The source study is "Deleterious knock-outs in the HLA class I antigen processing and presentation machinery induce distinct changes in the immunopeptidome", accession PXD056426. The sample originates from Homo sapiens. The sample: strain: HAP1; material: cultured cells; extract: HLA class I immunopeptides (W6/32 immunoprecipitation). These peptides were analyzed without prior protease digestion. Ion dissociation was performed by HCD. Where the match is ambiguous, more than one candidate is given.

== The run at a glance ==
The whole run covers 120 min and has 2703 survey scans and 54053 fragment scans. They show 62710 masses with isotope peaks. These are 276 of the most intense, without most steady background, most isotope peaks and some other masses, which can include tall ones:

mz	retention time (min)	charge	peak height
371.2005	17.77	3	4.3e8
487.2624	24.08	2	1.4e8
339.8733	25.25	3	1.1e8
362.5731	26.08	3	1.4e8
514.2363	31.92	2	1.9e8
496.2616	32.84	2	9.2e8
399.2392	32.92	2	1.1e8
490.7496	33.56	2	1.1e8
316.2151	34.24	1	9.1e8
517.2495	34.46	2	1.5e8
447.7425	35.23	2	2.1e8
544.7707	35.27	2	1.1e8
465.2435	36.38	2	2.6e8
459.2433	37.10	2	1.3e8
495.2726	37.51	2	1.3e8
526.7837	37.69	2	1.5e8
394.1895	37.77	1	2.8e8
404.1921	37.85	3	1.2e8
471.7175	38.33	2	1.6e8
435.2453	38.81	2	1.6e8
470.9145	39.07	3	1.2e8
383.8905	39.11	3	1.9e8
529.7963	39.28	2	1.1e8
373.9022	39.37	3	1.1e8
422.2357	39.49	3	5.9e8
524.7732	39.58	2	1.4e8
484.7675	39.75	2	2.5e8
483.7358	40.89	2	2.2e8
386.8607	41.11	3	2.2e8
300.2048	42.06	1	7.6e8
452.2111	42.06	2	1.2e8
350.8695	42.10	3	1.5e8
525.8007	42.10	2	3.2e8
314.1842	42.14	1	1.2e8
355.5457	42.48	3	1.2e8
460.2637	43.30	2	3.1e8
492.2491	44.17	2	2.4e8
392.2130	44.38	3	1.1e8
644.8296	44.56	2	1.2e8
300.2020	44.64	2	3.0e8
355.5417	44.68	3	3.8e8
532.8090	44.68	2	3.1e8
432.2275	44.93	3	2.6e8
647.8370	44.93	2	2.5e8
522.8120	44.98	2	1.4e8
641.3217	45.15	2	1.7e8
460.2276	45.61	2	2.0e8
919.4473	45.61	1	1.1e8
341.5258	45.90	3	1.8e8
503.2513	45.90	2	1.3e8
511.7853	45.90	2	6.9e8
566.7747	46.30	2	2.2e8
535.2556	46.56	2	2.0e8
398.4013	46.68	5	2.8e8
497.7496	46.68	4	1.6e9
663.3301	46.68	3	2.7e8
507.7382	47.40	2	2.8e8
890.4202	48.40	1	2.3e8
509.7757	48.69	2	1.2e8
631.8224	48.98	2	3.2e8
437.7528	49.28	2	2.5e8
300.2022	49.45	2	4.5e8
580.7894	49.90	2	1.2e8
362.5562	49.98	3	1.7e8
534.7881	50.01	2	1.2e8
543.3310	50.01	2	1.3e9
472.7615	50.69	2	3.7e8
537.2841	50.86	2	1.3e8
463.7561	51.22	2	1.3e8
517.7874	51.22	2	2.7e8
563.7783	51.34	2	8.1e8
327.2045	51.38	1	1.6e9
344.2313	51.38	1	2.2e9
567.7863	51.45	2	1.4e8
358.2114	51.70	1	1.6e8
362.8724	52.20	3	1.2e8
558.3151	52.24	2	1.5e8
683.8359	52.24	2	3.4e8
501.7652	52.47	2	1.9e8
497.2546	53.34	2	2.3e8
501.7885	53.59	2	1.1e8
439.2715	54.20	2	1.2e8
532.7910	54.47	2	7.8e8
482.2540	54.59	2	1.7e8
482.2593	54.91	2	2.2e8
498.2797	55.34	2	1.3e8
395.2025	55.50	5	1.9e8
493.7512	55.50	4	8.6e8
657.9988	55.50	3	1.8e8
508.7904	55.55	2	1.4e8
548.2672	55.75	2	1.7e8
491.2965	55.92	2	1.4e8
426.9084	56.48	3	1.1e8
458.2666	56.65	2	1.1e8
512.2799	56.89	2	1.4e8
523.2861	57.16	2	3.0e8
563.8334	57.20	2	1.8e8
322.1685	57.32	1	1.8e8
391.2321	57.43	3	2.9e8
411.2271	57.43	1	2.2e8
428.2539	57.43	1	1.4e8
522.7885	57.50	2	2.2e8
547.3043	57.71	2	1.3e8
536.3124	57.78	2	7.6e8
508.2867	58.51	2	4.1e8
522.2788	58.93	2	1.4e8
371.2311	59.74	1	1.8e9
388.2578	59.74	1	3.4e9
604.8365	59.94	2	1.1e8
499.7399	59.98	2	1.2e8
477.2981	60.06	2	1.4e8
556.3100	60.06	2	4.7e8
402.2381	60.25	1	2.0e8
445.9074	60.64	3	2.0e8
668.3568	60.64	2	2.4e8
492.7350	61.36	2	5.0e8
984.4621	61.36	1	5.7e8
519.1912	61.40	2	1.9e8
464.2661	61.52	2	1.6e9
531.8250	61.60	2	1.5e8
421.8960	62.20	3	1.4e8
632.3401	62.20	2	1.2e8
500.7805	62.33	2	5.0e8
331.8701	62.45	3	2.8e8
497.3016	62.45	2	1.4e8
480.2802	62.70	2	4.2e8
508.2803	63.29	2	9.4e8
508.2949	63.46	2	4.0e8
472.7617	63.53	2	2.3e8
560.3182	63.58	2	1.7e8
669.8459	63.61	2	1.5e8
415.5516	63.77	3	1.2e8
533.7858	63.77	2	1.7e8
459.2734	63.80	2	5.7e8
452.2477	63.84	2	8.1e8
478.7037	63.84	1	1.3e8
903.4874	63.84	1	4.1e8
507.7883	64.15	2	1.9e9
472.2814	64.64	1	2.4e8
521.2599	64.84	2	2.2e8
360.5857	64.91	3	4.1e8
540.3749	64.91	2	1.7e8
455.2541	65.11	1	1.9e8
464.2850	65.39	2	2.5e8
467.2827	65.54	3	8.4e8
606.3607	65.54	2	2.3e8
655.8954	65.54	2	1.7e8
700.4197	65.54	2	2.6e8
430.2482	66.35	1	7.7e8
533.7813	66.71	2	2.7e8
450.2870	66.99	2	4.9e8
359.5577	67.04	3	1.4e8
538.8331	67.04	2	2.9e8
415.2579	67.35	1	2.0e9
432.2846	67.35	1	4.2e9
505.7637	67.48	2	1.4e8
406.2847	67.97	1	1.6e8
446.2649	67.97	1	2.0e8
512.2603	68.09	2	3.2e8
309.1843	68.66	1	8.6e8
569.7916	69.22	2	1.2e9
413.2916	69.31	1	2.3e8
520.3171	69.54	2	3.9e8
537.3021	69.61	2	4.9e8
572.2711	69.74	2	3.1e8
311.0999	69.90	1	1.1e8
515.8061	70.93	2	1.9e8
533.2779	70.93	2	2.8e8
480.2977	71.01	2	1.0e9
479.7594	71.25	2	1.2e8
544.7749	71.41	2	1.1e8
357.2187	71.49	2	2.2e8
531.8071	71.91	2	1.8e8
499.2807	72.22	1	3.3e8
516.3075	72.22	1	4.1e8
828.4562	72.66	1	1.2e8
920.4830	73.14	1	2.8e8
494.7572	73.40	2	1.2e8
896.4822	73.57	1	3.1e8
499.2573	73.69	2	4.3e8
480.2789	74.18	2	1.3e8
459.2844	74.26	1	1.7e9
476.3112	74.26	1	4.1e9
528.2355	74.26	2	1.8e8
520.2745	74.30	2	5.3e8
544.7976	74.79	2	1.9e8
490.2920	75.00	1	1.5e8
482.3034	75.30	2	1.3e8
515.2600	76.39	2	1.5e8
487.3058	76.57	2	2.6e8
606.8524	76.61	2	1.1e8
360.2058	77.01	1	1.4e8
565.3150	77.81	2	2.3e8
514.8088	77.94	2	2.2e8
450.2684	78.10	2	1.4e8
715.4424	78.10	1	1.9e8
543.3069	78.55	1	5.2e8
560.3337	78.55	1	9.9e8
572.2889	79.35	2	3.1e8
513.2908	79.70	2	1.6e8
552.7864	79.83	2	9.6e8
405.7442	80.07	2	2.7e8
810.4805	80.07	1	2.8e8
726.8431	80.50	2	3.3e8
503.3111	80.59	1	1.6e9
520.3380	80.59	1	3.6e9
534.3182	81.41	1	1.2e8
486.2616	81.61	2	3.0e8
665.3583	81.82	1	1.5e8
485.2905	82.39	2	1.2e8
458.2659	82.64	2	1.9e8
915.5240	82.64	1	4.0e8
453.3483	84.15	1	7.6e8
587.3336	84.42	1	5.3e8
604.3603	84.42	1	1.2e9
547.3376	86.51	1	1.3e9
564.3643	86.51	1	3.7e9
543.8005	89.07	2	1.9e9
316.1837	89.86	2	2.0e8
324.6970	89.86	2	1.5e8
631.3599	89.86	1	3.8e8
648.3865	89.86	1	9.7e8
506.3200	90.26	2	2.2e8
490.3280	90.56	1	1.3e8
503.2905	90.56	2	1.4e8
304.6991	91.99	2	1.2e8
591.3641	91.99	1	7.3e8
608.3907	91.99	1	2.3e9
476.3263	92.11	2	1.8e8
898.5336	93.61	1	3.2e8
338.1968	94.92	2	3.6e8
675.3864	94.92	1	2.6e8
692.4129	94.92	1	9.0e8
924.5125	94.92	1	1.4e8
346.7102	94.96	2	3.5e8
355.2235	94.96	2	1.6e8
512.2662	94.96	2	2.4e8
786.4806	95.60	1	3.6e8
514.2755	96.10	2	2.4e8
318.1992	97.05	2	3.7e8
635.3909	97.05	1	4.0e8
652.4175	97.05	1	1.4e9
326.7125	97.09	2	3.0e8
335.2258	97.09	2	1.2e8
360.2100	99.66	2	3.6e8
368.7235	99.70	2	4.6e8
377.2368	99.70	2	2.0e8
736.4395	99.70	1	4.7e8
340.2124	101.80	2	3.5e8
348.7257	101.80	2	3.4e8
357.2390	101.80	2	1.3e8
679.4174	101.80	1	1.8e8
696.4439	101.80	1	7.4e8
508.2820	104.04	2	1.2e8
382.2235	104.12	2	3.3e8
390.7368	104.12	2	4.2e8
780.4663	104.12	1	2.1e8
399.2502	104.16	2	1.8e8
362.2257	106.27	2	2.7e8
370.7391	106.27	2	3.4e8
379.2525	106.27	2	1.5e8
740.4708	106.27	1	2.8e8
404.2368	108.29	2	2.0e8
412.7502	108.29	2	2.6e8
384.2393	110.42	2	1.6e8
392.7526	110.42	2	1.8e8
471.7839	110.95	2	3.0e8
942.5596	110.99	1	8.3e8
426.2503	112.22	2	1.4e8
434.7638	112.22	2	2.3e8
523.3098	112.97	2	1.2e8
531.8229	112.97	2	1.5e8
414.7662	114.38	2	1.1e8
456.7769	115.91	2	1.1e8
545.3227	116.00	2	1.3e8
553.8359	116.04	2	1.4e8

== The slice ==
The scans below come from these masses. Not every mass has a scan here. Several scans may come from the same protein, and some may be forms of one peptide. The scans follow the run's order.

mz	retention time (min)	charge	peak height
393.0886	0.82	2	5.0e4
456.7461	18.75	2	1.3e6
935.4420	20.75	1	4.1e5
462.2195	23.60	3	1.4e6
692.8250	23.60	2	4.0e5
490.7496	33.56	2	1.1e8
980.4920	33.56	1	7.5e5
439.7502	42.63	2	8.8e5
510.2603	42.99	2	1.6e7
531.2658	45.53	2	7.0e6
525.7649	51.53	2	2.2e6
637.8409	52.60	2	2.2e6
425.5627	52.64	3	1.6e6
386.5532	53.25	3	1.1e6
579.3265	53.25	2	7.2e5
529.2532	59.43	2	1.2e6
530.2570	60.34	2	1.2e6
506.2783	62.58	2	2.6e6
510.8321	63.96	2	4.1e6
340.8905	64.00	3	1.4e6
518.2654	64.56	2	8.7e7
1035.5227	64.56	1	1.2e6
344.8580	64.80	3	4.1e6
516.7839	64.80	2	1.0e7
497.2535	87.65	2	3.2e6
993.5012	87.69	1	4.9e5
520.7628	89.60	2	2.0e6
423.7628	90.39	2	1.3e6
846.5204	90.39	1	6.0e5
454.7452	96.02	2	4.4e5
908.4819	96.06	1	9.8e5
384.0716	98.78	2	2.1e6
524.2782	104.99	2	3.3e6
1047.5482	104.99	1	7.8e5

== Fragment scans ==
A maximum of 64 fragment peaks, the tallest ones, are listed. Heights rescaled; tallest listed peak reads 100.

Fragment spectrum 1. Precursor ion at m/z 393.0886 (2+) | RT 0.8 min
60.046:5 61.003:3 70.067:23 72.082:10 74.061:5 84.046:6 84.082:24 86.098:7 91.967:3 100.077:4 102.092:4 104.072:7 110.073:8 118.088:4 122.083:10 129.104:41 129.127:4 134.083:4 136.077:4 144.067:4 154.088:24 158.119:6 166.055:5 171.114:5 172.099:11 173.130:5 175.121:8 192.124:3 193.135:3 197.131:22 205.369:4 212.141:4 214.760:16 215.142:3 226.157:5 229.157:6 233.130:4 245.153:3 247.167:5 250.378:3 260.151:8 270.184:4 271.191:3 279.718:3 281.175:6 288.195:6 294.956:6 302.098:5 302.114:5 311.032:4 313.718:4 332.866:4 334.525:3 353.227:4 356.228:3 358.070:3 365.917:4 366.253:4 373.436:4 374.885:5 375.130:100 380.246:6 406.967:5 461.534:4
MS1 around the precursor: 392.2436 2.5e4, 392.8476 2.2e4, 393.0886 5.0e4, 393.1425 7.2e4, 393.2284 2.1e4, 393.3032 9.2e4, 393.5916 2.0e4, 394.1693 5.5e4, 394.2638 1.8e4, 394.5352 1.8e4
Peak identities: -
Best hit: no confident match

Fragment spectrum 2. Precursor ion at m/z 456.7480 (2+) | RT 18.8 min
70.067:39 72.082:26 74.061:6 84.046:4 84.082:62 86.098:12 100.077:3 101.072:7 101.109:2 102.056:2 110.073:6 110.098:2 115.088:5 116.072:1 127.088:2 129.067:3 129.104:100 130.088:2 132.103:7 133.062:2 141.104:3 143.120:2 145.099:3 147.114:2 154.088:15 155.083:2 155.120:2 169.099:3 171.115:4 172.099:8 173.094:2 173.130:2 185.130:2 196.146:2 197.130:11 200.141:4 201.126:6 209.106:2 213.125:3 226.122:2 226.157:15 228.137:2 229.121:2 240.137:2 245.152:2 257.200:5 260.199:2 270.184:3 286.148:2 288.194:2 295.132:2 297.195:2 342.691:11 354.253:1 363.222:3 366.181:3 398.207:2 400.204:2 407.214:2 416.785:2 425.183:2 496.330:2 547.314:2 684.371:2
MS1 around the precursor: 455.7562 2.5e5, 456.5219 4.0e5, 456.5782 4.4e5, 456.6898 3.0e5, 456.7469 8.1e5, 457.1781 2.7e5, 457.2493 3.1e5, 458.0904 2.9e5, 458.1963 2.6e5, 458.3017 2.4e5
Peak identities: 132.103 = y1 +L | 260.199 = y2 +K | 547.314 = y5 +ASE | 684.371 = y6 +H | 342.691 = y6 2+ | 407.214 = y7 2+ +E | 229.121 = b2 +VE | 366.181 = b3 +H | 398.207 = y7-H2O 2+ | 201.126 = a2 | 72.082 = Imm-V | 84.046 = Imm-E-H2O | 84.082 = Imm-K-NH3 | 86.098 = Imm-L/I | 101.109 = Imm-K | 102.056 = Imm-E | 110.073 = Imm-H
Best hit: VEHASEKL (very strong)
Protein: Mitofusin-2 (MFN2, O95140)

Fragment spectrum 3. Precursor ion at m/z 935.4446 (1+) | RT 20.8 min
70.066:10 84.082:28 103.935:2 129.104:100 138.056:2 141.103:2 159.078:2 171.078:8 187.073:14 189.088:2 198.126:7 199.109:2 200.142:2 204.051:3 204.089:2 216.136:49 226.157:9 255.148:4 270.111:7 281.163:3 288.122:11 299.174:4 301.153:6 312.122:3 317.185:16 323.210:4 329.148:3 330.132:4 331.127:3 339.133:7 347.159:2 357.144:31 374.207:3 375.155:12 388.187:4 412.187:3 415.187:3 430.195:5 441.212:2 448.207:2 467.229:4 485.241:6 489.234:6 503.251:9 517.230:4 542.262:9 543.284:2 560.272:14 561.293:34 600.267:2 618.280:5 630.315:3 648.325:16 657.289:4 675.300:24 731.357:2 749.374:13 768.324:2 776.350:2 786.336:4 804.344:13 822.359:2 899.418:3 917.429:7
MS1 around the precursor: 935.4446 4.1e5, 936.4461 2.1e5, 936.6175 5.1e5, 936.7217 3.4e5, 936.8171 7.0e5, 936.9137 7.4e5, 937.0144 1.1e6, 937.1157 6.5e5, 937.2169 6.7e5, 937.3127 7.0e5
Peak identities: 561.293 = y5 | 648.325 = y6 +S | 749.374 = y7 +T | 187.073 = b2 +GE | 288.122 = b3 +T | 375.155 = b4 +S | 503.251 = b5 +K | 560.272 = b6 +G | 675.300 = b7 +D | 804.344 = b8 +E | 415.187 = y4-H2O | 543.284 = y5-H2O | 630.315 = y6-H2O | 731.357 = y7-H2O | 357.144 = b4-H2O | 485.241 = b5-H2O | 542.262 = b6-H2O | 657.289 = b7-H2O | 786.336 = b8-H2O | 159.078 = a2 | 347.159 = a4 | 776.350 = a8 | 917.429 = precursor-H2O | 171.078 = internal-TS-H2O | 189.088 = internal-TS | 198.126 = internal-SK-H2O | 216.136 = internal-SK | 299.174 = internal-TSK-H2O | 301.153 = internal-KGD | 317.185 = internal-TSK | 374.207 = internal-TSKG | 388.187 = internal-SKGD | 430.195 = internal-KGDE | 84.082 = Imm-K-NH3
Best hit: GETSKGDEL (very strong)
Protein: Zinc finger MYM-type protein 3 (ZMYM3, Q14202)

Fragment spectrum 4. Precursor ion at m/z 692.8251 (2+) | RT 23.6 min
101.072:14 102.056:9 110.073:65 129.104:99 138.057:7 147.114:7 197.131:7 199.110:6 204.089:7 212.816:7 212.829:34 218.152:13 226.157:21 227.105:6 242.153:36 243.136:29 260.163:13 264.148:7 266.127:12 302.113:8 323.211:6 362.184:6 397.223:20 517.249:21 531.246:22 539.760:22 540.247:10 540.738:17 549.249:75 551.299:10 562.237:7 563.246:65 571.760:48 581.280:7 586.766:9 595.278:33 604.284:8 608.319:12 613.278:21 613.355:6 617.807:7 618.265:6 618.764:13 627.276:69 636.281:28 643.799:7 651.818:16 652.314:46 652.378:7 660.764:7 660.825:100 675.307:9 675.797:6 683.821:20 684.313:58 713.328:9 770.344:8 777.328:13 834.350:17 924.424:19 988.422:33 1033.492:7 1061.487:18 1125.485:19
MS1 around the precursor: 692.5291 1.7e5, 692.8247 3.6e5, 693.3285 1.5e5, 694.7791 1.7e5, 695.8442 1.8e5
Peak identities: 260.163 = y2 +QL | 397.223 = y3 +H | 551.299 = y5 +PG | 608.319 = y6 +G | 562.237 = b4 | 777.328 = b6 +TN | 834.350 = b7 +G | 988.422 = b9 +PG | 1125.485 = b10 +H | 563.246 = b10 2+ | 627.276 = b11 2+ +Q | 242.153 = y2-H2O | 243.136 = y2-NH3 | 713.328 = b6-CH4SO | 770.344 = b7-CH4SO | 924.424 = b9-CH4SO | 1061.487 = b10-CH4SO | 618.265 = b11-H2O 2+ | 618.764 = b11-NH3 2+ | 660.825 = precursor-CH4SO 2+ | 683.821 = precursor-H2O 2+ | 684.313 = precursor-NH3 2+ | 101.072 = Imm-Q | 102.056 = Imm-E | 110.073 = Imm-H
Best hit: REM(+15.99)ETNGPGHQL (very strong)
Protein: Serine/threonine-protein kinase ATR (ATR, Q13535)

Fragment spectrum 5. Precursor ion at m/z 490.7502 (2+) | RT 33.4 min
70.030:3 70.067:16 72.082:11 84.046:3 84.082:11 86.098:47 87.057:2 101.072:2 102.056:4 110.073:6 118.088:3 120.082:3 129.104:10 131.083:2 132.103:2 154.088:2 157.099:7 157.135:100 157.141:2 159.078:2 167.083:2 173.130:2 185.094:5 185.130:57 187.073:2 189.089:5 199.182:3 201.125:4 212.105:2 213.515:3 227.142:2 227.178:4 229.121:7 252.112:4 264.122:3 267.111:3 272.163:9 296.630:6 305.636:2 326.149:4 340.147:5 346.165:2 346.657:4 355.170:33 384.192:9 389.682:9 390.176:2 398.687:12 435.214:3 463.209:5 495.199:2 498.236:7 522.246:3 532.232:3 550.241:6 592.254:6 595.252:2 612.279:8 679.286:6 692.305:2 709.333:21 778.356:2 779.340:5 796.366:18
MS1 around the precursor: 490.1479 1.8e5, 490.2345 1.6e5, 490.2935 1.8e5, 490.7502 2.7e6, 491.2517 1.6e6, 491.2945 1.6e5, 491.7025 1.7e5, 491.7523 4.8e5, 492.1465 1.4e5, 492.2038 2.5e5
Peak identities: 118.088 = y1 +V | 384.192 = y3 +HE | 498.236 = y4 +N | 612.279 = y5 +N | 709.333 = y6 +P | 355.170 = y6 2+ | 796.366 = y7 +S | 398.687 = y7 2+ | 185.130 = b2 +AL | 272.163 = b3 +S | 229.121 = y2-H2O | 595.252 = y5-NH3 | 692.305 = y6-NH3 | 346.165 = y6-H2O 2+ | 346.657 = y6-NH3 2+ | 778.356 = y7-H2O | 779.340 = y7-NH3 | 389.682 = y7-H2O 2+ | 390.176 = y7-NH3 2+ | 157.135 = a2 | 157.099 = internal-SP-CO | 167.083 = internal-SP-H2O | 173.130 = internal-LS-CO | 185.094 = internal-SP | 201.125 = internal-LS | 212.105 = internal-PN | 252.112 = internal-NH | 267.111 = internal-HE | 326.149 = internal-PNN | 463.209 = internal-PNNH | 495.199 = internal-NNHE | 592.254 = internal-PNNHE | 70.067 = Imm-P | 72.082 = Imm-V | 84.046 = Imm-E-H2O | 86.098 = Imm-L/I | 87.057 = Imm-N | 102.056 = Imm-E | 110.073 = Imm-H
Best hit: ALSPNNHEV (very strong)
Protein: Actin-related protein 2/3 complex subunit 1A (ARPC1A, Q92747)

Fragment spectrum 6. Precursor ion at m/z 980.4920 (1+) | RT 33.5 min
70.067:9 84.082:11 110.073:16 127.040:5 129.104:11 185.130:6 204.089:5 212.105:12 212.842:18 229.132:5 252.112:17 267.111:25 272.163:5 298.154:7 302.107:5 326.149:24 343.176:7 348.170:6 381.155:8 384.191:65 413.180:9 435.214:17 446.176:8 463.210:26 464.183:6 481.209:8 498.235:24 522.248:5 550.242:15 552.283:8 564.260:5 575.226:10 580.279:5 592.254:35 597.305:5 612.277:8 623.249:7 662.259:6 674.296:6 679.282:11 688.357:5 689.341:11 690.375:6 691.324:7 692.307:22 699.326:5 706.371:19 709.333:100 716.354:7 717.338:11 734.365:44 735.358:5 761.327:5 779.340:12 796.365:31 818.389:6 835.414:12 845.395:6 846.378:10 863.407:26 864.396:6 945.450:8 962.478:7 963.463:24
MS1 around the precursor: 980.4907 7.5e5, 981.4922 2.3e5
Same neutral mass as scan 5, in a different charge state and at about the same time. Recurring here: that scan's b2, b3, y3, y4, y5, y6 and y7.
Peak identities: 384.191 = y3 +HEV | 498.235 = y4 +N | 612.277 = y5 +N | 709.333 = y6 +P | 796.365 = y7 +S | 185.130 = b2 +AL | 272.163 = b3 +S | 597.305 = b6 +PNN | 734.365 = b7 +H | 863.407 = b8 +E | 481.209 = y4-NH3 | 691.324 = y6-H2O | 692.307 = y6-NH3 | 779.340 = y7-NH3 | 580.279 = b6-NH3 | 716.354 = b7-H2O | 717.338 = b7-NH3 | 845.395 = b8-H2O | 846.378 = b8-NH3 | 706.371 = a7 | 835.414 = a8 | 962.478 = precursor-H2O | 963.463 = precursor-NH3 | 212.105 = internal-PN | 252.112 = internal-NH | 267.111 = internal-HE | 326.149 = internal-PNN | 381.155 = internal-NHE | 413.180 = internal-SPNN | 463.210 = internal-PNNH | 592.254 = internal-PNNHE | 70.067 = Imm-P | 110.073 = Imm-H | 735.358 = b7 isotope | 864.396 = b8 isotope
Best hit: ALSPNNHEV (very strong)
Protein: Actin-related protein 2/3 complex subunit 1A (ARPC1A, Q92747)

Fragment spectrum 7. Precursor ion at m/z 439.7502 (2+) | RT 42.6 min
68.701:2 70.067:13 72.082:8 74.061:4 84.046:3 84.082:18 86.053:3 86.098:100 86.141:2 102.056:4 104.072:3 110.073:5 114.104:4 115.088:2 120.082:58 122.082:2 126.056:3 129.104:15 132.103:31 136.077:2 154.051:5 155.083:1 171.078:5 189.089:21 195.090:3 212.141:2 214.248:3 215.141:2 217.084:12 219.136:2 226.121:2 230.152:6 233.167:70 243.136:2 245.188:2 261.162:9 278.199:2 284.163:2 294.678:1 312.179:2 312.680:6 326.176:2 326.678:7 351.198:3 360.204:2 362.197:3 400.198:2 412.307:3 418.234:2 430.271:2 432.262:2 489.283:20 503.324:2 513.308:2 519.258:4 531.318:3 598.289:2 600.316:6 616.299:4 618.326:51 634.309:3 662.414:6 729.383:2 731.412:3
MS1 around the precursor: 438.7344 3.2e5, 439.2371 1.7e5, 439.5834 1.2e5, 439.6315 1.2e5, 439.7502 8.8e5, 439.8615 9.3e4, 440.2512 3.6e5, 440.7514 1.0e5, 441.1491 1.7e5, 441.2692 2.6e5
Peak identities: 132.103 = y1 +L | 245.188 = y2 +L | 662.414 = y6 | 217.084 = b2 +SE | 634.309 = b6 | 616.299 = b6-H2O | 729.383 = b7-H2O | 189.089 = a2 | 418.234 = internal-TKST | 430.271 = internal-KSTL | 74.061 = Imm-T | 84.046 = Imm-E-H2O | 84.082 = Imm-K-NH3 | 86.098 = Imm-L/I | 102.056 = Imm-E
Best hit: SETKSTLL (strong)
Protein: Kinesin-1 heavy chain (KIF5B, P33176)

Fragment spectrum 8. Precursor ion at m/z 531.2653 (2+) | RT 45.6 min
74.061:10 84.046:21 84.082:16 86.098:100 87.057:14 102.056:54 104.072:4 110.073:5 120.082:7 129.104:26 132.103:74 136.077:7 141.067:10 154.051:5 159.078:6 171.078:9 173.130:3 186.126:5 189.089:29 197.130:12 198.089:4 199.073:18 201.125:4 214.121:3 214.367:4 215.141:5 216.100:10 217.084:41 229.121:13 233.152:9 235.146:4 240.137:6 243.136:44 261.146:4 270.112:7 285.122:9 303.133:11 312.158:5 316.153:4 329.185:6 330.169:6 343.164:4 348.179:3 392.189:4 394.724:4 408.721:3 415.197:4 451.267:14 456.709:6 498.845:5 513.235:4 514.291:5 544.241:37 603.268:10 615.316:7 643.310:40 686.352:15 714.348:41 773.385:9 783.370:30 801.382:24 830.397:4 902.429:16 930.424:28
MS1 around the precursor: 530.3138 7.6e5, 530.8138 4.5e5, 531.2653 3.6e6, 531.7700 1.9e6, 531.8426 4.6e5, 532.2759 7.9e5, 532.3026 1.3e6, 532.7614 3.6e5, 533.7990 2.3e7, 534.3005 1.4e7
Peak identities: 132.103 = y1 +L | 261.146 = y2 +E | 348.179 = y3 +S | 415.197 = b3 +REE | 544.241 = b4 +E | 643.310 = b5 +V | 714.348 = b6 +A | 801.382 = b7 +S | 930.424 = b8 +E | 243.136 = y2-H2O | 330.169 = y3-H2O | 783.370 = b7-H2O | 392.189 = b7-H2O 2+ | 456.709 = b8-H2O 2+ | 615.316 = a5 | 686.352 = a6 | 773.385 = a7 | 902.429 = a8 | 141.067 = internal-AS-H2O | 159.078 = internal-AS | 189.089 = internal-SE-CO | 199.073 = internal-SE-H2O | 201.125 = internal-EV-CO | 217.084 = internal-SE | 229.121 = internal-EV | 84.046 = Imm-E-H2O | 86.098 = Imm-L/I | 102.056 = Imm-E
Best hit: REEEVASEL (very strong)
Protein: Germinal-center associated nuclear protein (MCM3AP, O60318)

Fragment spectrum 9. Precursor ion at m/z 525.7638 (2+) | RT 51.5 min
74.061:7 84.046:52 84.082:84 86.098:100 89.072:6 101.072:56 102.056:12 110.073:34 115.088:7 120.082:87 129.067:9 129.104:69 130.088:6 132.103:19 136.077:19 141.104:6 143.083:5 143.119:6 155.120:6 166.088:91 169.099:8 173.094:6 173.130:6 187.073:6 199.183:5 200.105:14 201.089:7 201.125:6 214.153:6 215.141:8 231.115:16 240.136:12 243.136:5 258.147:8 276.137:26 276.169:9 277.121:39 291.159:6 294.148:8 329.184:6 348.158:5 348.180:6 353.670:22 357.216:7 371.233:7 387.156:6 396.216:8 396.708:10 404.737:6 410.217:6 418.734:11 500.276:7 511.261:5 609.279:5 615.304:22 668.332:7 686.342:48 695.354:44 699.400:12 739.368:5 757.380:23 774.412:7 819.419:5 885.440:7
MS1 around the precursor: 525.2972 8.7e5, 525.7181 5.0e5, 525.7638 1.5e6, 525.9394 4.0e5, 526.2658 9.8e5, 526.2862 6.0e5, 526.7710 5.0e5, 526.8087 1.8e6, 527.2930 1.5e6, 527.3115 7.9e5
Peak identities: 166.088 = y1 +F | 294.148 = y2 +Q | 258.147 = b2 +KE | 371.233 = b3 +I | 500.276 = b4 +E | 615.304 = b5 +D | 686.342 = b6 +A | 757.380 = b7 +A | 885.440 = b8 +Q | 276.137 = y2-H2O | 277.121 = y2-NH3 | 348.158 = y3-NH3 | 240.136 = b2-H2O | 668.332 = b6-H2O | 739.368 = b7-H2O | 115.088 = internal-AA-CO | 143.083 = internal-AA | 187.073 = internal-DA | 200.105 = internal-AQ | 215.141 = internal-EI-CO | 243.136 = internal-EI | 387.156 = internal-EDAA | 84.046 = Imm-E-H2O | 84.082 = Imm-K-NH3 | 86.098 = Imm-L/I | 101.072 = Imm-Q | 102.056 = Imm-E | 120.082 = Imm-F
Best hit: KEIEDAAQF (very strong)
Protein: Pyruvate dehydrogenase E1 component subunit alpha, somatic form, mitochondrial (PDHA1, P08559)

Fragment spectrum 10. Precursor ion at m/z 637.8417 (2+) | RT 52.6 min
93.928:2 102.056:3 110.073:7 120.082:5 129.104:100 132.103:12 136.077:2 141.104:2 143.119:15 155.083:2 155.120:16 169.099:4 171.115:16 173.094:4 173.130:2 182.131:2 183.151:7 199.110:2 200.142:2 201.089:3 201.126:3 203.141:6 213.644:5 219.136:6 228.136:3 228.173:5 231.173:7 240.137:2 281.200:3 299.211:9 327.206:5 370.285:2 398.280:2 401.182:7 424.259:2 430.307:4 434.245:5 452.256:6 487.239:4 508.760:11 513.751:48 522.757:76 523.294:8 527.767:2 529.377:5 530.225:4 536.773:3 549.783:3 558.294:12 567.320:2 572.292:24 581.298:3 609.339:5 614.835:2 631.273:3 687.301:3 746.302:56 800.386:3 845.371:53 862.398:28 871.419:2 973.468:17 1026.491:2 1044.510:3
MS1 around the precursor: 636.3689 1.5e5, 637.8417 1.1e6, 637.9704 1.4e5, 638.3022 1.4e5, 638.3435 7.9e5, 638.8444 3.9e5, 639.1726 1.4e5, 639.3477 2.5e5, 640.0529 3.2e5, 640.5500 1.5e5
Peak identities: 132.103 = y1 +L | 231.173 = y2 +V | 430.307 = y4 +KA | 529.377 = y5 +V | 401.182 = b3 +RED | 530.225 = b4 +E | 631.273 = b5 +T | 746.302 = b6 +D | 845.371 = b7 +V | 973.468 = b8 +K | 487.239 = b8 2+ | 1044.510 = b9 +A | 522.757 = b9 2+ | 572.292 = b10 2+ +V | 1026.491 = b9-H2O | 513.751 = b9-H2O 2+ | 143.119 = internal-AV-CO | 171.115 = internal-AV | 200.142 = internal-KA | 228.173 = internal-VK | 299.211 = internal-VKA | 398.280 = internal-VKAV | 102.056 = Imm-E
Best hit: REDETDVKAVL (very strong)
Protein: Serine/threonine-protein kinase ATR (ATR, Q13535)

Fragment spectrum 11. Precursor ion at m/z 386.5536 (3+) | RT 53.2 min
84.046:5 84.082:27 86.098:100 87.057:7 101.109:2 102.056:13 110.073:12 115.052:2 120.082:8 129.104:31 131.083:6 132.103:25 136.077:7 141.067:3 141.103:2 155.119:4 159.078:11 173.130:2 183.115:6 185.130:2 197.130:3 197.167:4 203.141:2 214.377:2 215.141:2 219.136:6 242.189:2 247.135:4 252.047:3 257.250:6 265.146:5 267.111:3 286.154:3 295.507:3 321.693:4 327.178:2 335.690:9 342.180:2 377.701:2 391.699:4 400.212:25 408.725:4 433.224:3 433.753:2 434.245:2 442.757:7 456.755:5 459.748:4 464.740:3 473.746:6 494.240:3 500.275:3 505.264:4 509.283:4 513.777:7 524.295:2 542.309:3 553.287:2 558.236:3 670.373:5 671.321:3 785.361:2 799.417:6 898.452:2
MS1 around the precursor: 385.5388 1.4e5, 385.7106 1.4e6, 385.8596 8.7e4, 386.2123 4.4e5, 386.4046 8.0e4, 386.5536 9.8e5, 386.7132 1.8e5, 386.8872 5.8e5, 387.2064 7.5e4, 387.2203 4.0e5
Peak identities: 132.103 = y1 +L | 242.189 = b2 +KL | 670.373 = b5 +YQH | 335.690 = b5 2+ | 799.417 = b6 +E | 400.212 = b6 2+ | 456.755 = b7 2+ +I | 513.777 = b8 2+ +N | 898.452 = y7-H2O | 327.178 = b5-NH3 2+ | 391.699 = b6-NH3 2+ | 505.264 = b8-NH3 2+ | 101.109 = a1 | 267.111 = internal-HE | 494.240 = internal-HEIN | 558.236 = internal-YQHE | 84.046 = Imm-E-H2O | 84.082 = Imm-K-NH3 | 86.098 = Imm-L/I | 87.057 = Imm-N | 102.056 = Imm-E | 110.073 = Imm-H | 136.077 = Imm-Y
Best hit: KLYQHEINL (very strong)
Protein: CCAAT/enhancer-binding protein zeta (CEBPZ, Q03701)

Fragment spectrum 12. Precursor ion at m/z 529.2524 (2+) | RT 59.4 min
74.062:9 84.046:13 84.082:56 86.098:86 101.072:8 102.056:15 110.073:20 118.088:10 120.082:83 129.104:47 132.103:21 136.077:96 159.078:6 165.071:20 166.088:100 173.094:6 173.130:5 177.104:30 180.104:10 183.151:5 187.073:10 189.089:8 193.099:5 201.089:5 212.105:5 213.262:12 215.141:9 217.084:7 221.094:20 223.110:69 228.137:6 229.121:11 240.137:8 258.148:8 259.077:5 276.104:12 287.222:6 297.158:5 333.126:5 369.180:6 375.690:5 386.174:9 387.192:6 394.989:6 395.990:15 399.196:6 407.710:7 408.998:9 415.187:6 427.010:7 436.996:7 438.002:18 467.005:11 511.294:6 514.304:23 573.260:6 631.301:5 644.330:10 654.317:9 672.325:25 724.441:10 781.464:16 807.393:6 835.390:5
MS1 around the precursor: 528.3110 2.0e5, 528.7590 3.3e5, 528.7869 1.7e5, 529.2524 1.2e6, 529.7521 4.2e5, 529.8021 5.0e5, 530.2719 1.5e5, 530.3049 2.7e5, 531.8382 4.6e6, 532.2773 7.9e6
Peak identities: 166.088 = y1 +F | 223.110 = y2 +G | 386.174 = y3 +Y | 258.148 = b2 +KE | 387.192 = b3 +E | 573.260 = b5 +EG | 672.325 = b6 +V | 835.390 = b7 +Y | 240.137 = b2-H2O | 369.180 = b3-H2O | 654.317 = b6-H2O | 644.330 = a6 | 807.393 = a7 | 415.187 = internal-EEGV | 84.046 = Imm-E-H2O | 84.082 = Imm-K-NH3 | 102.056 = Imm-E | 120.082 = Imm-F | 136.077 = Imm-Y
Best hit: KEEEGVYGF (very strong)
Protein: G2/M phase-specific E3 ubiquitin-protein ligase (G2E3, Q7L622)

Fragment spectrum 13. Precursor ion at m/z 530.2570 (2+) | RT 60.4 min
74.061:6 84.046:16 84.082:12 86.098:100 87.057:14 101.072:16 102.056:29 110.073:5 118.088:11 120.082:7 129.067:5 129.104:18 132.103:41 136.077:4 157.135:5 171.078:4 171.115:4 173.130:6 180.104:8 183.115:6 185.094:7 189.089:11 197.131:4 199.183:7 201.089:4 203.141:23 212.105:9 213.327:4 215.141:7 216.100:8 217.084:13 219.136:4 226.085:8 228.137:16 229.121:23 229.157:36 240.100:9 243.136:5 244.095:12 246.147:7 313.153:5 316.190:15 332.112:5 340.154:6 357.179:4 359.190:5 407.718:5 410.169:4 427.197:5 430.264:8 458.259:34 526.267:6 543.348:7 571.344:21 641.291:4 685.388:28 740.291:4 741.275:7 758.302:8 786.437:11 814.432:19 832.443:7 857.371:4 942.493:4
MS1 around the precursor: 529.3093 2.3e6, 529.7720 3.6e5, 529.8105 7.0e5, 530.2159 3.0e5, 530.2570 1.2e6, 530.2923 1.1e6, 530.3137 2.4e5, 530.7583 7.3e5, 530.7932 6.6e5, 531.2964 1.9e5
Peak identities: 132.103 = y1 +L | 203.141 = y2 +A | 217.084 = b2 +SE | 332.112 = b3 +D | 758.302 = b7 | 857.371 = b8 +V | 740.291 = b7-H2O | 741.275 = b7-NH3 | 189.089 = a2 | 313.153 = internal-PNT | 427.197 = internal-PNTN | 526.267 = internal-PNTNV | 74.061 = Imm-T | 84.046 = Imm-E-H2O | 86.098 = Imm-L/I | 87.057 = Imm-N | 102.056 = Imm-E
Best hit: SEDPNTNVAL (very strong)
Protein: Basic helix-loop-helix domain-containing protein USF3 (USF3, Q68DE3)

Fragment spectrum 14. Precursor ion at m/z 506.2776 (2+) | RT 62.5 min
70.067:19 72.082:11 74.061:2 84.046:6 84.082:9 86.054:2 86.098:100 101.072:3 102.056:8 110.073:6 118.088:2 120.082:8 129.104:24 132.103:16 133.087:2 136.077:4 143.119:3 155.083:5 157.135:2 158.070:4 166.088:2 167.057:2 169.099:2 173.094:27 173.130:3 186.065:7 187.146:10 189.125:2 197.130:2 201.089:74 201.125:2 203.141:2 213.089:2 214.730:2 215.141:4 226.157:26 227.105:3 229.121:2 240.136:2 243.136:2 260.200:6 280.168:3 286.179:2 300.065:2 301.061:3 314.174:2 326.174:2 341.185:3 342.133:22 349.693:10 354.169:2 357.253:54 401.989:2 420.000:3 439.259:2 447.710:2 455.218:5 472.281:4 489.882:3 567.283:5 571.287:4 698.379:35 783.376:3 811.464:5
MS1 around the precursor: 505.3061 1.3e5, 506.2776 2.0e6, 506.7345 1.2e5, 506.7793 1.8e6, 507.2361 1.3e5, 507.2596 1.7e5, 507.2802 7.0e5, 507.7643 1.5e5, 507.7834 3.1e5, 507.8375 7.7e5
Peak identities: 132.103 = y1 +L | 260.200 = y2 +K | 357.253 = y3 +P | 472.281 = y4 +D | 698.379 = y6 +PE | 349.693 = y6 2+ | 811.464 = y7 +I | 201.089 = b2 +AE | 314.174 = b3 +I | 173.094 = a2 | 286.179 = a3 | 213.089 = internal-DP | 215.141 = internal-EI-CO | 226.157 = internal-PK | 227.105 = internal-PE | 243.136 = internal-EI | 341.185 = internal-DPK | 342.133 = internal-PED | 455.218 = internal-IPED | 567.283 = internal-PEDPK | 70.067 = Imm-P | 84.046 = Imm-E-H2O | 84.082 = Imm-K-NH3 | 86.098 = Imm-L/I | 102.056 = Imm-E
Best hit: AEIPEDPKL (very strong)
Protein: Dedicator of cytokinesis protein 6 (DOCK6, Q96HP0)

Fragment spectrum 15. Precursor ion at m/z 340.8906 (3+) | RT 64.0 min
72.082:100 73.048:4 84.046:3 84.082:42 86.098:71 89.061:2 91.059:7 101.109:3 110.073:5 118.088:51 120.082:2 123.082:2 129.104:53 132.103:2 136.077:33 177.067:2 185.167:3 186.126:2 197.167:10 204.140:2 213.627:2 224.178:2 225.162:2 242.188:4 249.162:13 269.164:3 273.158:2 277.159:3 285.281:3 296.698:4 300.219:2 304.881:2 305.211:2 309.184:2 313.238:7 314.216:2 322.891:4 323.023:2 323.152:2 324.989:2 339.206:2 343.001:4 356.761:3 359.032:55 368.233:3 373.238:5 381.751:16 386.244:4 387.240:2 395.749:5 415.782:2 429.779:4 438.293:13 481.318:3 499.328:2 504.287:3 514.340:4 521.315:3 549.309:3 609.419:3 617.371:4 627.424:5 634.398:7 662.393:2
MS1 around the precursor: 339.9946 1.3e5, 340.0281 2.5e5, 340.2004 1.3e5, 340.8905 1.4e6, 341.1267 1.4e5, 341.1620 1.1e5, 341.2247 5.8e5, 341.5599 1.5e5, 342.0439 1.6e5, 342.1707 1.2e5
Peak identities: 118.088 = y1 +V | 242.188 = b2 +KL | 386.244 = b4 +SG | 514.340 = b5 +K | 627.424 = b6 +L | 314.216 = b6 2+ | 395.749 = b7 2+ +Y | 224.178 = b2-H2O | 225.162 = b2-NH3 | 368.233 = b4-H2O | 249.162 = b5-NH3 2+ | 609.419 = b6-H2O | 305.211 = b6-H2O 2+ | 101.109 = a1 | 186.126 = internal-GK | 273.158 = internal-SGK | 277.159 = internal-LY | 72.082 = Imm-V | 84.082 = Imm-K-NH3 | 86.098 = Imm-L/I | 136.077 = Imm-Y | 387.240 = b4 isotope
Best hit: KLSGKLYLV (very strong)
Protein: Kinesin-1 heavy chain (KIF5B, P33176) (or a close relative)

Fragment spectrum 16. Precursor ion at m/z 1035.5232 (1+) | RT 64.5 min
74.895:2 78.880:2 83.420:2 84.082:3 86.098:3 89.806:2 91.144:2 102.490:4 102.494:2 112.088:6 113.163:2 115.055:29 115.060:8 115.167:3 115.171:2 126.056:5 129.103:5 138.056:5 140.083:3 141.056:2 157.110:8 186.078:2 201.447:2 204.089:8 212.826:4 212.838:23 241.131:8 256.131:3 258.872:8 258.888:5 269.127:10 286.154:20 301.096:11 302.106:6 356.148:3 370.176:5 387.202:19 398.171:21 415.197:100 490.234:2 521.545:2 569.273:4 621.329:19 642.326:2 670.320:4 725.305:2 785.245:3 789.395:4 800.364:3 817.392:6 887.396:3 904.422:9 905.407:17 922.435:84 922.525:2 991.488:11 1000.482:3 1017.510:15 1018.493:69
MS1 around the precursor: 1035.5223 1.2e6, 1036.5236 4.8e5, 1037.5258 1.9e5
Peak identities: 621.329 = y6 | 286.154 = b2 +RE | 415.197 = b3 +E | 569.273 = b5 +PG | 670.320 = b6 +T | 817.392 = b7 +F | 904.422 = b8 +S | 800.364 = b7-NH3 | 887.396 = b8-NH3 | 387.202 = a3 | 642.326 = a6 | 789.395 = a7 | 1017.510 = precursor-H2O | 1018.493 = precursor-NH3 | 256.131 = internal-PGT | 356.148 = internal-EEP | 490.234 = internal-PGTFS | 86.098 = Imm-L/I | 112.088 = Imm-R-NH3
Best hit: REEPGTFSI (very strong)
Protein: Pleckstrin homology domain-containing family J member 1 (PLEKHJ1, Q9NW61)

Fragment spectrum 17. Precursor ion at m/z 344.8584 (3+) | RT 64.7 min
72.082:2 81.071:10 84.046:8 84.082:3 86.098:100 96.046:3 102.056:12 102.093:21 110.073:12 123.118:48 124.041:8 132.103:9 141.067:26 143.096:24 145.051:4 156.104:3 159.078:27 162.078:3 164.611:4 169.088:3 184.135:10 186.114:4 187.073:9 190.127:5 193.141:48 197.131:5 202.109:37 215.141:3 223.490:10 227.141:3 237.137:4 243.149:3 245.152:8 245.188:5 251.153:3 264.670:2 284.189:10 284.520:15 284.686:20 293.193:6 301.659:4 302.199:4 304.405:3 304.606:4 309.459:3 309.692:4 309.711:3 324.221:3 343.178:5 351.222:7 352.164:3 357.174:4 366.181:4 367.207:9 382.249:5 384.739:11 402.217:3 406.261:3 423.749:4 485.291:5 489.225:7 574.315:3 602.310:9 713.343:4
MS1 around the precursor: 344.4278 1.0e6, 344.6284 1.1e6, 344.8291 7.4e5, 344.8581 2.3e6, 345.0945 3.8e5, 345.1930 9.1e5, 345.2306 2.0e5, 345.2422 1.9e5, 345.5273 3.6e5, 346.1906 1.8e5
Peak identities: 132.103 = y1 +L | 245.188 = y2 +I | 382.249 = y3 +H | 309.692 = y5 2+ +HV | 367.207 = y6 2+ +D | 423.749 = y7 2+ +I | 187.073 = b2 +GE | 159.078 = a2 | 352.164 = internal-DHV | 366.181 = internal-IDH | 489.225 = internal-DHVH | 72.082 = Imm-V | 84.046 = Imm-E-H2O | 86.098 = Imm-L/I | 102.056 = Imm-E | 110.073 = Imm-H
Best hit: GEIDHVHIL (very strong)
Protein: BTB/POZ domain-containing protein 9 (BTBD9, Q96Q07)

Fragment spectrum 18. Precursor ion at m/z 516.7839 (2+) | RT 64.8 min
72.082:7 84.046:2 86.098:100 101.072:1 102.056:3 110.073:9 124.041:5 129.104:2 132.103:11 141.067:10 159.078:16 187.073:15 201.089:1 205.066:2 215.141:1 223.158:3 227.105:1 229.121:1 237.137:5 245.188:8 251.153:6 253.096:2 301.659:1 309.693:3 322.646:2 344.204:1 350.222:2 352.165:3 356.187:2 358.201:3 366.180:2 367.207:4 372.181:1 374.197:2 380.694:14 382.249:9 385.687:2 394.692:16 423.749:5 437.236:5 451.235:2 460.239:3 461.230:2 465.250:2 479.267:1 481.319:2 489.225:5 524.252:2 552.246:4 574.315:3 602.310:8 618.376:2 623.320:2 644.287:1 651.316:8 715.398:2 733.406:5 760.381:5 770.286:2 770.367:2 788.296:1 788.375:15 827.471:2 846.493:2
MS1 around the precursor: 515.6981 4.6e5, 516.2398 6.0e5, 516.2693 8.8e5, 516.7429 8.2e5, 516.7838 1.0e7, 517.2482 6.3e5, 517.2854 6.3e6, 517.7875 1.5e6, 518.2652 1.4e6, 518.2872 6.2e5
Same neutral mass as scan 17, at another charge and at about the same time. Recurring here: that scan's b2, y1, y2, y3, y5 2+, y6 2+ and y7 2+.
Peak identities: 132.103 = y1 +L | 245.188 = y2 +I | 382.249 = y3 +H | 481.319 = y4 +V | 618.376 = y5 +H | 309.693 = y5 2+ | 733.406 = y6 +D | 367.207 = y6 2+ | 846.493 = y7 +I | 423.749 = y7 2+ | 187.073 = b2 +GE | 552.246 = b5 +IDH | 651.316 = b6 +V | 788.375 = b7 +H | 394.692 = b7 2+ | 451.235 = b8 2+ +I | 715.398 = y6-H2O | 358.201 = y6-H2O 2+ | 479.267 = y8-H2O 2+ | 770.367 = b7-H2O | 385.687 = b7-H2O 2+ | 159.078 = a2 | 524.252 = a5 | 623.320 = a6 | 760.381 = a7 | 223.158 = internal-HI-CO | 229.121 = internal-ID | 237.137 = internal-HV | 251.153 = internal-HI | 253.096 = internal-DH | 350.222 = internal-VHI | 352.165 = internal-DHV | 366.180 = internal-IDH | 374.197 = internal-HVH | 465.250 = internal-IDHV | 489.225 = internal-DHVH | 72.082 = Imm-V | 84.046 = Imm-E-H2O | 86.098 = Imm-L/I | 102.056 = Imm-E | 110.073 = Imm-H
Best hit: GEIDHVHIL (very strong)
Protein: BTB/POZ domain-containing protein 9 (BTBD9, Q96Q07)

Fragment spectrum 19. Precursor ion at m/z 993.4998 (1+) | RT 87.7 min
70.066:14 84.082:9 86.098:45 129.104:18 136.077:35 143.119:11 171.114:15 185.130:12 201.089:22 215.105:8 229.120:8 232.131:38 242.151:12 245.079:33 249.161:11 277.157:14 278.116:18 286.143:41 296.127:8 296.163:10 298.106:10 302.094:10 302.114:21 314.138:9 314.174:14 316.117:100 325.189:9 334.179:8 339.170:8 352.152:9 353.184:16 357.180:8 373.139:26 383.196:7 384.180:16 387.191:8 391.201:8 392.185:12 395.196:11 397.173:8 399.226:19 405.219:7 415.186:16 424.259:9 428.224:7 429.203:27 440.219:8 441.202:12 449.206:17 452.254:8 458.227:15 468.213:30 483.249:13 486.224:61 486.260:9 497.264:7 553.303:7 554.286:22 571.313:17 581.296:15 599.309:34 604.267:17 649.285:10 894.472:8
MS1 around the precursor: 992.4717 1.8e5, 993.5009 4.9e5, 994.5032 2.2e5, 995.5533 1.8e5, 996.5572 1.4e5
Peak identities: 232.131 = y2 +NV | 395.196 = y3 +Y | 171.114 = b2 +GL | 286.143 = b3 +D | 415.186 = b4 +E | 486.224 = b5 +A | 599.309 = b6 +L | 397.173 = b4-H2O | 468.213 = b5-H2O | 581.296 = b6-H2O | 143.119 = a2 | 387.191 = a4 | 458.227 = a5 | 571.313 = a6 | 296.163 = internal-EAL-H2O | 298.106 = internal-DEA-H2O | 314.174 = internal-EAL | 316.117 = internal-DEA | 391.201 = internal-LYN | 429.203 = internal-LDEA | 86.098 = Imm-L/I | 136.077 = Imm-Y
Best hit: GLDEALYNV (strong); VGEEALYVN (very weak)
The fragments do not clearly separate these candidates.
Protein: Selenocysteine insertion sequence-binding protein 2-like (SECISBP2L, Q93073)

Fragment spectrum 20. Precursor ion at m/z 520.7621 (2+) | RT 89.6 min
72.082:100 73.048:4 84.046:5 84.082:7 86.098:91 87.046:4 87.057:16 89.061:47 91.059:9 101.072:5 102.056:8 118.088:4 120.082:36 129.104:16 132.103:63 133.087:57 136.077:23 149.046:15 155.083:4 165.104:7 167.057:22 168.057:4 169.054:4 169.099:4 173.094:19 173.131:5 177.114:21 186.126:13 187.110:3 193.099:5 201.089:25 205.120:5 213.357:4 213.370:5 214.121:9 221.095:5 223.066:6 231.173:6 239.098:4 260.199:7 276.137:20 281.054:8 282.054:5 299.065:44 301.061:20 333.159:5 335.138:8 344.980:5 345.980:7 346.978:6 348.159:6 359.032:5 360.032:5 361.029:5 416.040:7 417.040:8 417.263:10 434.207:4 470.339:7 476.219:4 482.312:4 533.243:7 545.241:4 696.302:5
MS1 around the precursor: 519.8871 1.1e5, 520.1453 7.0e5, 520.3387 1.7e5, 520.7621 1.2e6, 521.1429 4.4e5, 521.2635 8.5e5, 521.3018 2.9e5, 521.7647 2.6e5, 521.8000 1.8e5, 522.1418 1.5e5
Peak identities: 132.103 = y1 +L | 231.173 = y2 +V | 201.089 = b2 +AE | 348.159 = b3 +F | 476.219 = b4 +Q | 533.243 = b5 +G | 696.302 = b6 +Y | 173.094 = a2 | 186.126 = internal-NV-CO | 193.099 = internal-GY-CO | 214.121 = internal-NV | 221.095 = internal-GY | 276.137 = internal-FQ | 333.159 = internal-FQG | 335.138 = internal-GYN | 434.207 = internal-GYNV | 72.082 = Imm-V | 84.046 = Imm-E-H2O | 86.098 = Imm-L/I | 87.057 = Imm-N | 101.072 = Imm-Q | 102.056 = Imm-E | 120.082 = Imm-F | 136.077 = Imm-Y
Best hit: AEFQGYNVL (very strong)
Protein: Germinal-center associated nuclear protein (MCM3AP, O60318)

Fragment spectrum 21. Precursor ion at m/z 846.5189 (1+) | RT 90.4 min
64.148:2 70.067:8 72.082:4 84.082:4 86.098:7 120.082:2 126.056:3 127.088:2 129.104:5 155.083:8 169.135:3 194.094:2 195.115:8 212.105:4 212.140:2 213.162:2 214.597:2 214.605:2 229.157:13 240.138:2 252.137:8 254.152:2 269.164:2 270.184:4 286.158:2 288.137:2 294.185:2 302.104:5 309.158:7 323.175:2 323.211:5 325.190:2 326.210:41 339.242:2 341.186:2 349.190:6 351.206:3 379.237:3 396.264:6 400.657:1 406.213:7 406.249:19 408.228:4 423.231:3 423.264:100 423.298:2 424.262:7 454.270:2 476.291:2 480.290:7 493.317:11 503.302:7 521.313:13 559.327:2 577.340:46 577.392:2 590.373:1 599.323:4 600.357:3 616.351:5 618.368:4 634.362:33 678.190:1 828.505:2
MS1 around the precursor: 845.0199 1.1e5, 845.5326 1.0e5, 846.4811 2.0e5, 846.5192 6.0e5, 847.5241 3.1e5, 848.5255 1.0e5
Peak identities: 229.157 = y2 +PL | 326.210 = y3 +P | 423.264 = y4 +P | 480.290 = y5 +G | 577.340 = y6 +P | 634.362 = y7 +G | 213.162 = b2 +VL | 270.184 = b3 +G | 424.262 = b5 +PG | 521.313 = b6 +P | 618.368 = b7 +P | 406.249 = b5-H2O | 503.302 = b6-H2O | 600.357 = b7-H2O | 396.264 = a5 | 493.317 = a6 | 590.373 = a7 | 828.505 = precursor-H2O | 127.088 = internal-GP-CO | 155.083 = internal-GP | 195.115 = internal-PP | 212.105 = internal-GPG | 252.137 = internal-PGP | 309.158 = internal-GPGP | 325.190 = internal-LGPG | 349.190 = internal-PGPP | 70.067 = Imm-P | 72.082 = Imm-V | 86.098 = Imm-L/I
Best hit: VLGPGPPPL (very strong)
Protein: Probable palmitoyltransferase ZDHHC24 (ZDHHC24, Q6UX98)

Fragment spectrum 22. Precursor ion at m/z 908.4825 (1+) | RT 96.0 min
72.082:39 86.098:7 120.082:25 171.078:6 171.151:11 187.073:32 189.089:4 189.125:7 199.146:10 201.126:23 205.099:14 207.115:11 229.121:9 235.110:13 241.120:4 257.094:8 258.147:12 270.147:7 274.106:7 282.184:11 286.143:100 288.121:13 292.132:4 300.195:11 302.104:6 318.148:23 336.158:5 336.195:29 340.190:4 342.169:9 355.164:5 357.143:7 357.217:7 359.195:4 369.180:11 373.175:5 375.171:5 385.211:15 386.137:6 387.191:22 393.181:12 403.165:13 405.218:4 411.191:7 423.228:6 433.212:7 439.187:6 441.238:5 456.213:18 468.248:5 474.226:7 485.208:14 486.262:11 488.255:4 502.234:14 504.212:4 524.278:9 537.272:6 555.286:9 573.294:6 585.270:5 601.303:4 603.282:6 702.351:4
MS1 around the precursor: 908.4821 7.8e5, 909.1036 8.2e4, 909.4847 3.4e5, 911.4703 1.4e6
Peak identities: 189.125 = y2 +GL | 336.195 = y3 +F | 423.228 = y4 +S | 524.278 = y5 +T | 187.073 = b2 +GE | 286.143 = b3 +V | 385.211 = b4 +V | 486.262 = b5 +T | 573.294 = b6 +S | 405.218 = y4-H2O | 468.248 = b5-H2O | 555.286 = b6-H2O | 702.351 = b7-H2O | 258.147 = a3 | 357.217 = a4 | 171.078 = internal-TS-H2O | 171.151 = internal-VV-CO | 189.089 = internal-TS | 199.146 = internal-VV | 201.126 = internal-VT | 205.099 = internal-FG | 207.115 = internal-SF-CO | 229.121 = internal-EV | 235.110 = internal-SF | 282.184 = internal-VVT-H2O | 292.132 = internal-SFG | 300.195 = internal-VVT | 318.148 = internal-TSF-H2O | 336.158 = internal-TSF | 393.181 = internal-TSFG | 72.082 = Imm-V | 86.098 = Imm-L/I | 120.082 = Imm-F
Best hit: GEVVTSFGL (strong)
Protein: DNA polymerase alpha subunit B (POLA2, Q14181)

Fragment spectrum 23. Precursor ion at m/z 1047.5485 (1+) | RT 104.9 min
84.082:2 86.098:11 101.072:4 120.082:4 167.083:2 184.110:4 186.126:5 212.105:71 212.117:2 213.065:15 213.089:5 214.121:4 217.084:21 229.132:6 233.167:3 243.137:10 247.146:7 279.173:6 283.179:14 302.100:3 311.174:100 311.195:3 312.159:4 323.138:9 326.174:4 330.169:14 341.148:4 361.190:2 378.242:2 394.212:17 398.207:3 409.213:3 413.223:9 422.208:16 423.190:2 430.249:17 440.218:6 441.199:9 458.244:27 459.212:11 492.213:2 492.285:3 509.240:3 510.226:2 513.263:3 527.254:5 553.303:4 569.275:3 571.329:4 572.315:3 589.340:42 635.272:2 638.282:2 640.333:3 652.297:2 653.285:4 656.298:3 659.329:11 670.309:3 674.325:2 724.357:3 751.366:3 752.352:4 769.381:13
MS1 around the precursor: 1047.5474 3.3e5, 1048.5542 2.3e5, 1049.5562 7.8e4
Peak identities: 279.173 = y2 +FL | 378.242 = y3 +V | 492.285 = y4 +N | 589.340 = y5 +P | 217.084 = b2 +SE | 330.169 = b3 +I | 459.212 = b4 +E | 670.309 = b6 +PN | 769.381 = b7 +V | 572.315 = y5-NH3 | 441.199 = b4-H2O | 652.297 = b6-H2O | 653.285 = b6-NH3 | 751.366 = b7-H2O | 752.352 = b7-NH3 | 311.174 = internal-PNV | 323.138 = internal-EPN-H2O | 341.148 = internal-EPN | 361.190 = internal-NVF | 440.218 = internal-EPNV | 458.244 = internal-PNVF | 86.098 = Imm-L/I | 120.082 = Imm-F
Best hit: SEIEPNVFL (very strong)
Protein: Golgi-specific brefeldin A-resistance guanine nucleotide exchange factor 1 (GBF1, Q92538)

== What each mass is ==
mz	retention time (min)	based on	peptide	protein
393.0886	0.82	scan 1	unknown	-
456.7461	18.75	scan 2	VEHASEKL	MFN2
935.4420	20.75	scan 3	GETSKGDEL	ZMYM3
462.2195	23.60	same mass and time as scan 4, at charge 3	REM(+15.99)ETNGPGHQL	ATR
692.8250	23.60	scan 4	REM(+15.99)ETNGPGHQL	ATR
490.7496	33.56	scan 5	ALSPNNHEV	ARPC1A
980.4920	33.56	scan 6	ALSPNNHEV	ARPC1A
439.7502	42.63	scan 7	SETKSTLL	KIF5B
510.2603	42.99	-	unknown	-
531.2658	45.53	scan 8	REEEVASEL	MCM3AP
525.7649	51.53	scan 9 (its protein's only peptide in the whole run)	KEIEDAAQF	PDHA1 (rests on one peptide)
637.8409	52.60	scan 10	REDETDVKAVL	ATR
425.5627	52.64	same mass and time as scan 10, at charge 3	REDETDVKAVL	ATR
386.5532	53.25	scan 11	KLYQHEINL	CEBPZ
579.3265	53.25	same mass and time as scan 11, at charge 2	KLYQHEINL	CEBPZ
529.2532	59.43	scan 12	KEEEGVYGF	G2E3
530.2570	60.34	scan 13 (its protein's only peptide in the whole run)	SEDPNTNVAL	USF3 (rests on one peptide)
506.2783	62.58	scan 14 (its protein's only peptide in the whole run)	AEIPEDPKL	DOCK6 (rests on one peptide)
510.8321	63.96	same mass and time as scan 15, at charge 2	KLSGKLYLV	KIF5B (or a close relative)
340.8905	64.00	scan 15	KLSGKLYLV	KIF5B (or a close relative)
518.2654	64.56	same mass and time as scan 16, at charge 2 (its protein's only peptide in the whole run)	REEPGTFSI	PLEKHJ1 (rests on one peptide)
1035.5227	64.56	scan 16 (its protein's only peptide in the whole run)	REEPGTFSI	PLEKHJ1 (rests on one peptide)
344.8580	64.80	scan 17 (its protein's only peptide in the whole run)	GEIDHVHIL	BTBD9 (rests on one peptide)
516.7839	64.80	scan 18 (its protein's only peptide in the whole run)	GEIDHVHIL	BTBD9 (rests on one peptide)
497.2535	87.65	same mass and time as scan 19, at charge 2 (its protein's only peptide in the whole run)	GLDEALYNV	SECISBP2L (rests on one peptide)
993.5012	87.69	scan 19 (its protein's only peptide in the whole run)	GLDEALYNV	SECISBP2L (rests on one peptide)
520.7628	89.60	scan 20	AEFQGYNVL	MCM3AP
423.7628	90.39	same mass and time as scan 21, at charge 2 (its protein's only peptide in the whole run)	VLGPGPPPL	ZDHHC24 (rests on one peptide)
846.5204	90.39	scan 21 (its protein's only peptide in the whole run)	VLGPGPPPL	ZDHHC24 (rests on one peptide)
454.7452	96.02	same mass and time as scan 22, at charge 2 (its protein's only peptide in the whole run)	GEVVTSFGL	POLA2 (rests on one peptide)
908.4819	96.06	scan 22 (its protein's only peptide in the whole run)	GEVVTSFGL	POLA2 (rests on one peptide)
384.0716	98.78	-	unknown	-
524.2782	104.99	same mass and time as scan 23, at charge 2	SEIEPNVFL	GBF1
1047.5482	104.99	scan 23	SEIEPNVFL	GBF1

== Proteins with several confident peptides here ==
- Scans 4 and 10: 2 peptides of Serine/threonine-protein kinase ATR (ATR, Q13535). These scans cover residues 796-806 and 1431-1442 of its 2644 residues.
- Scans 7 and 15: 2 peptides of Kinesin-1 heavy chain (KIF5B, P33176). These scans cover residues 222-230 and 310-317 of its 963 residues. 1 of the peptides could also come from a close relative.
- Scans 8 and 20: 2 peptides of Germinal-center associated nuclear protein (MCM3AP, O60318). These scans cover residues 804-812 and 1961-1969 of its 1980 residues.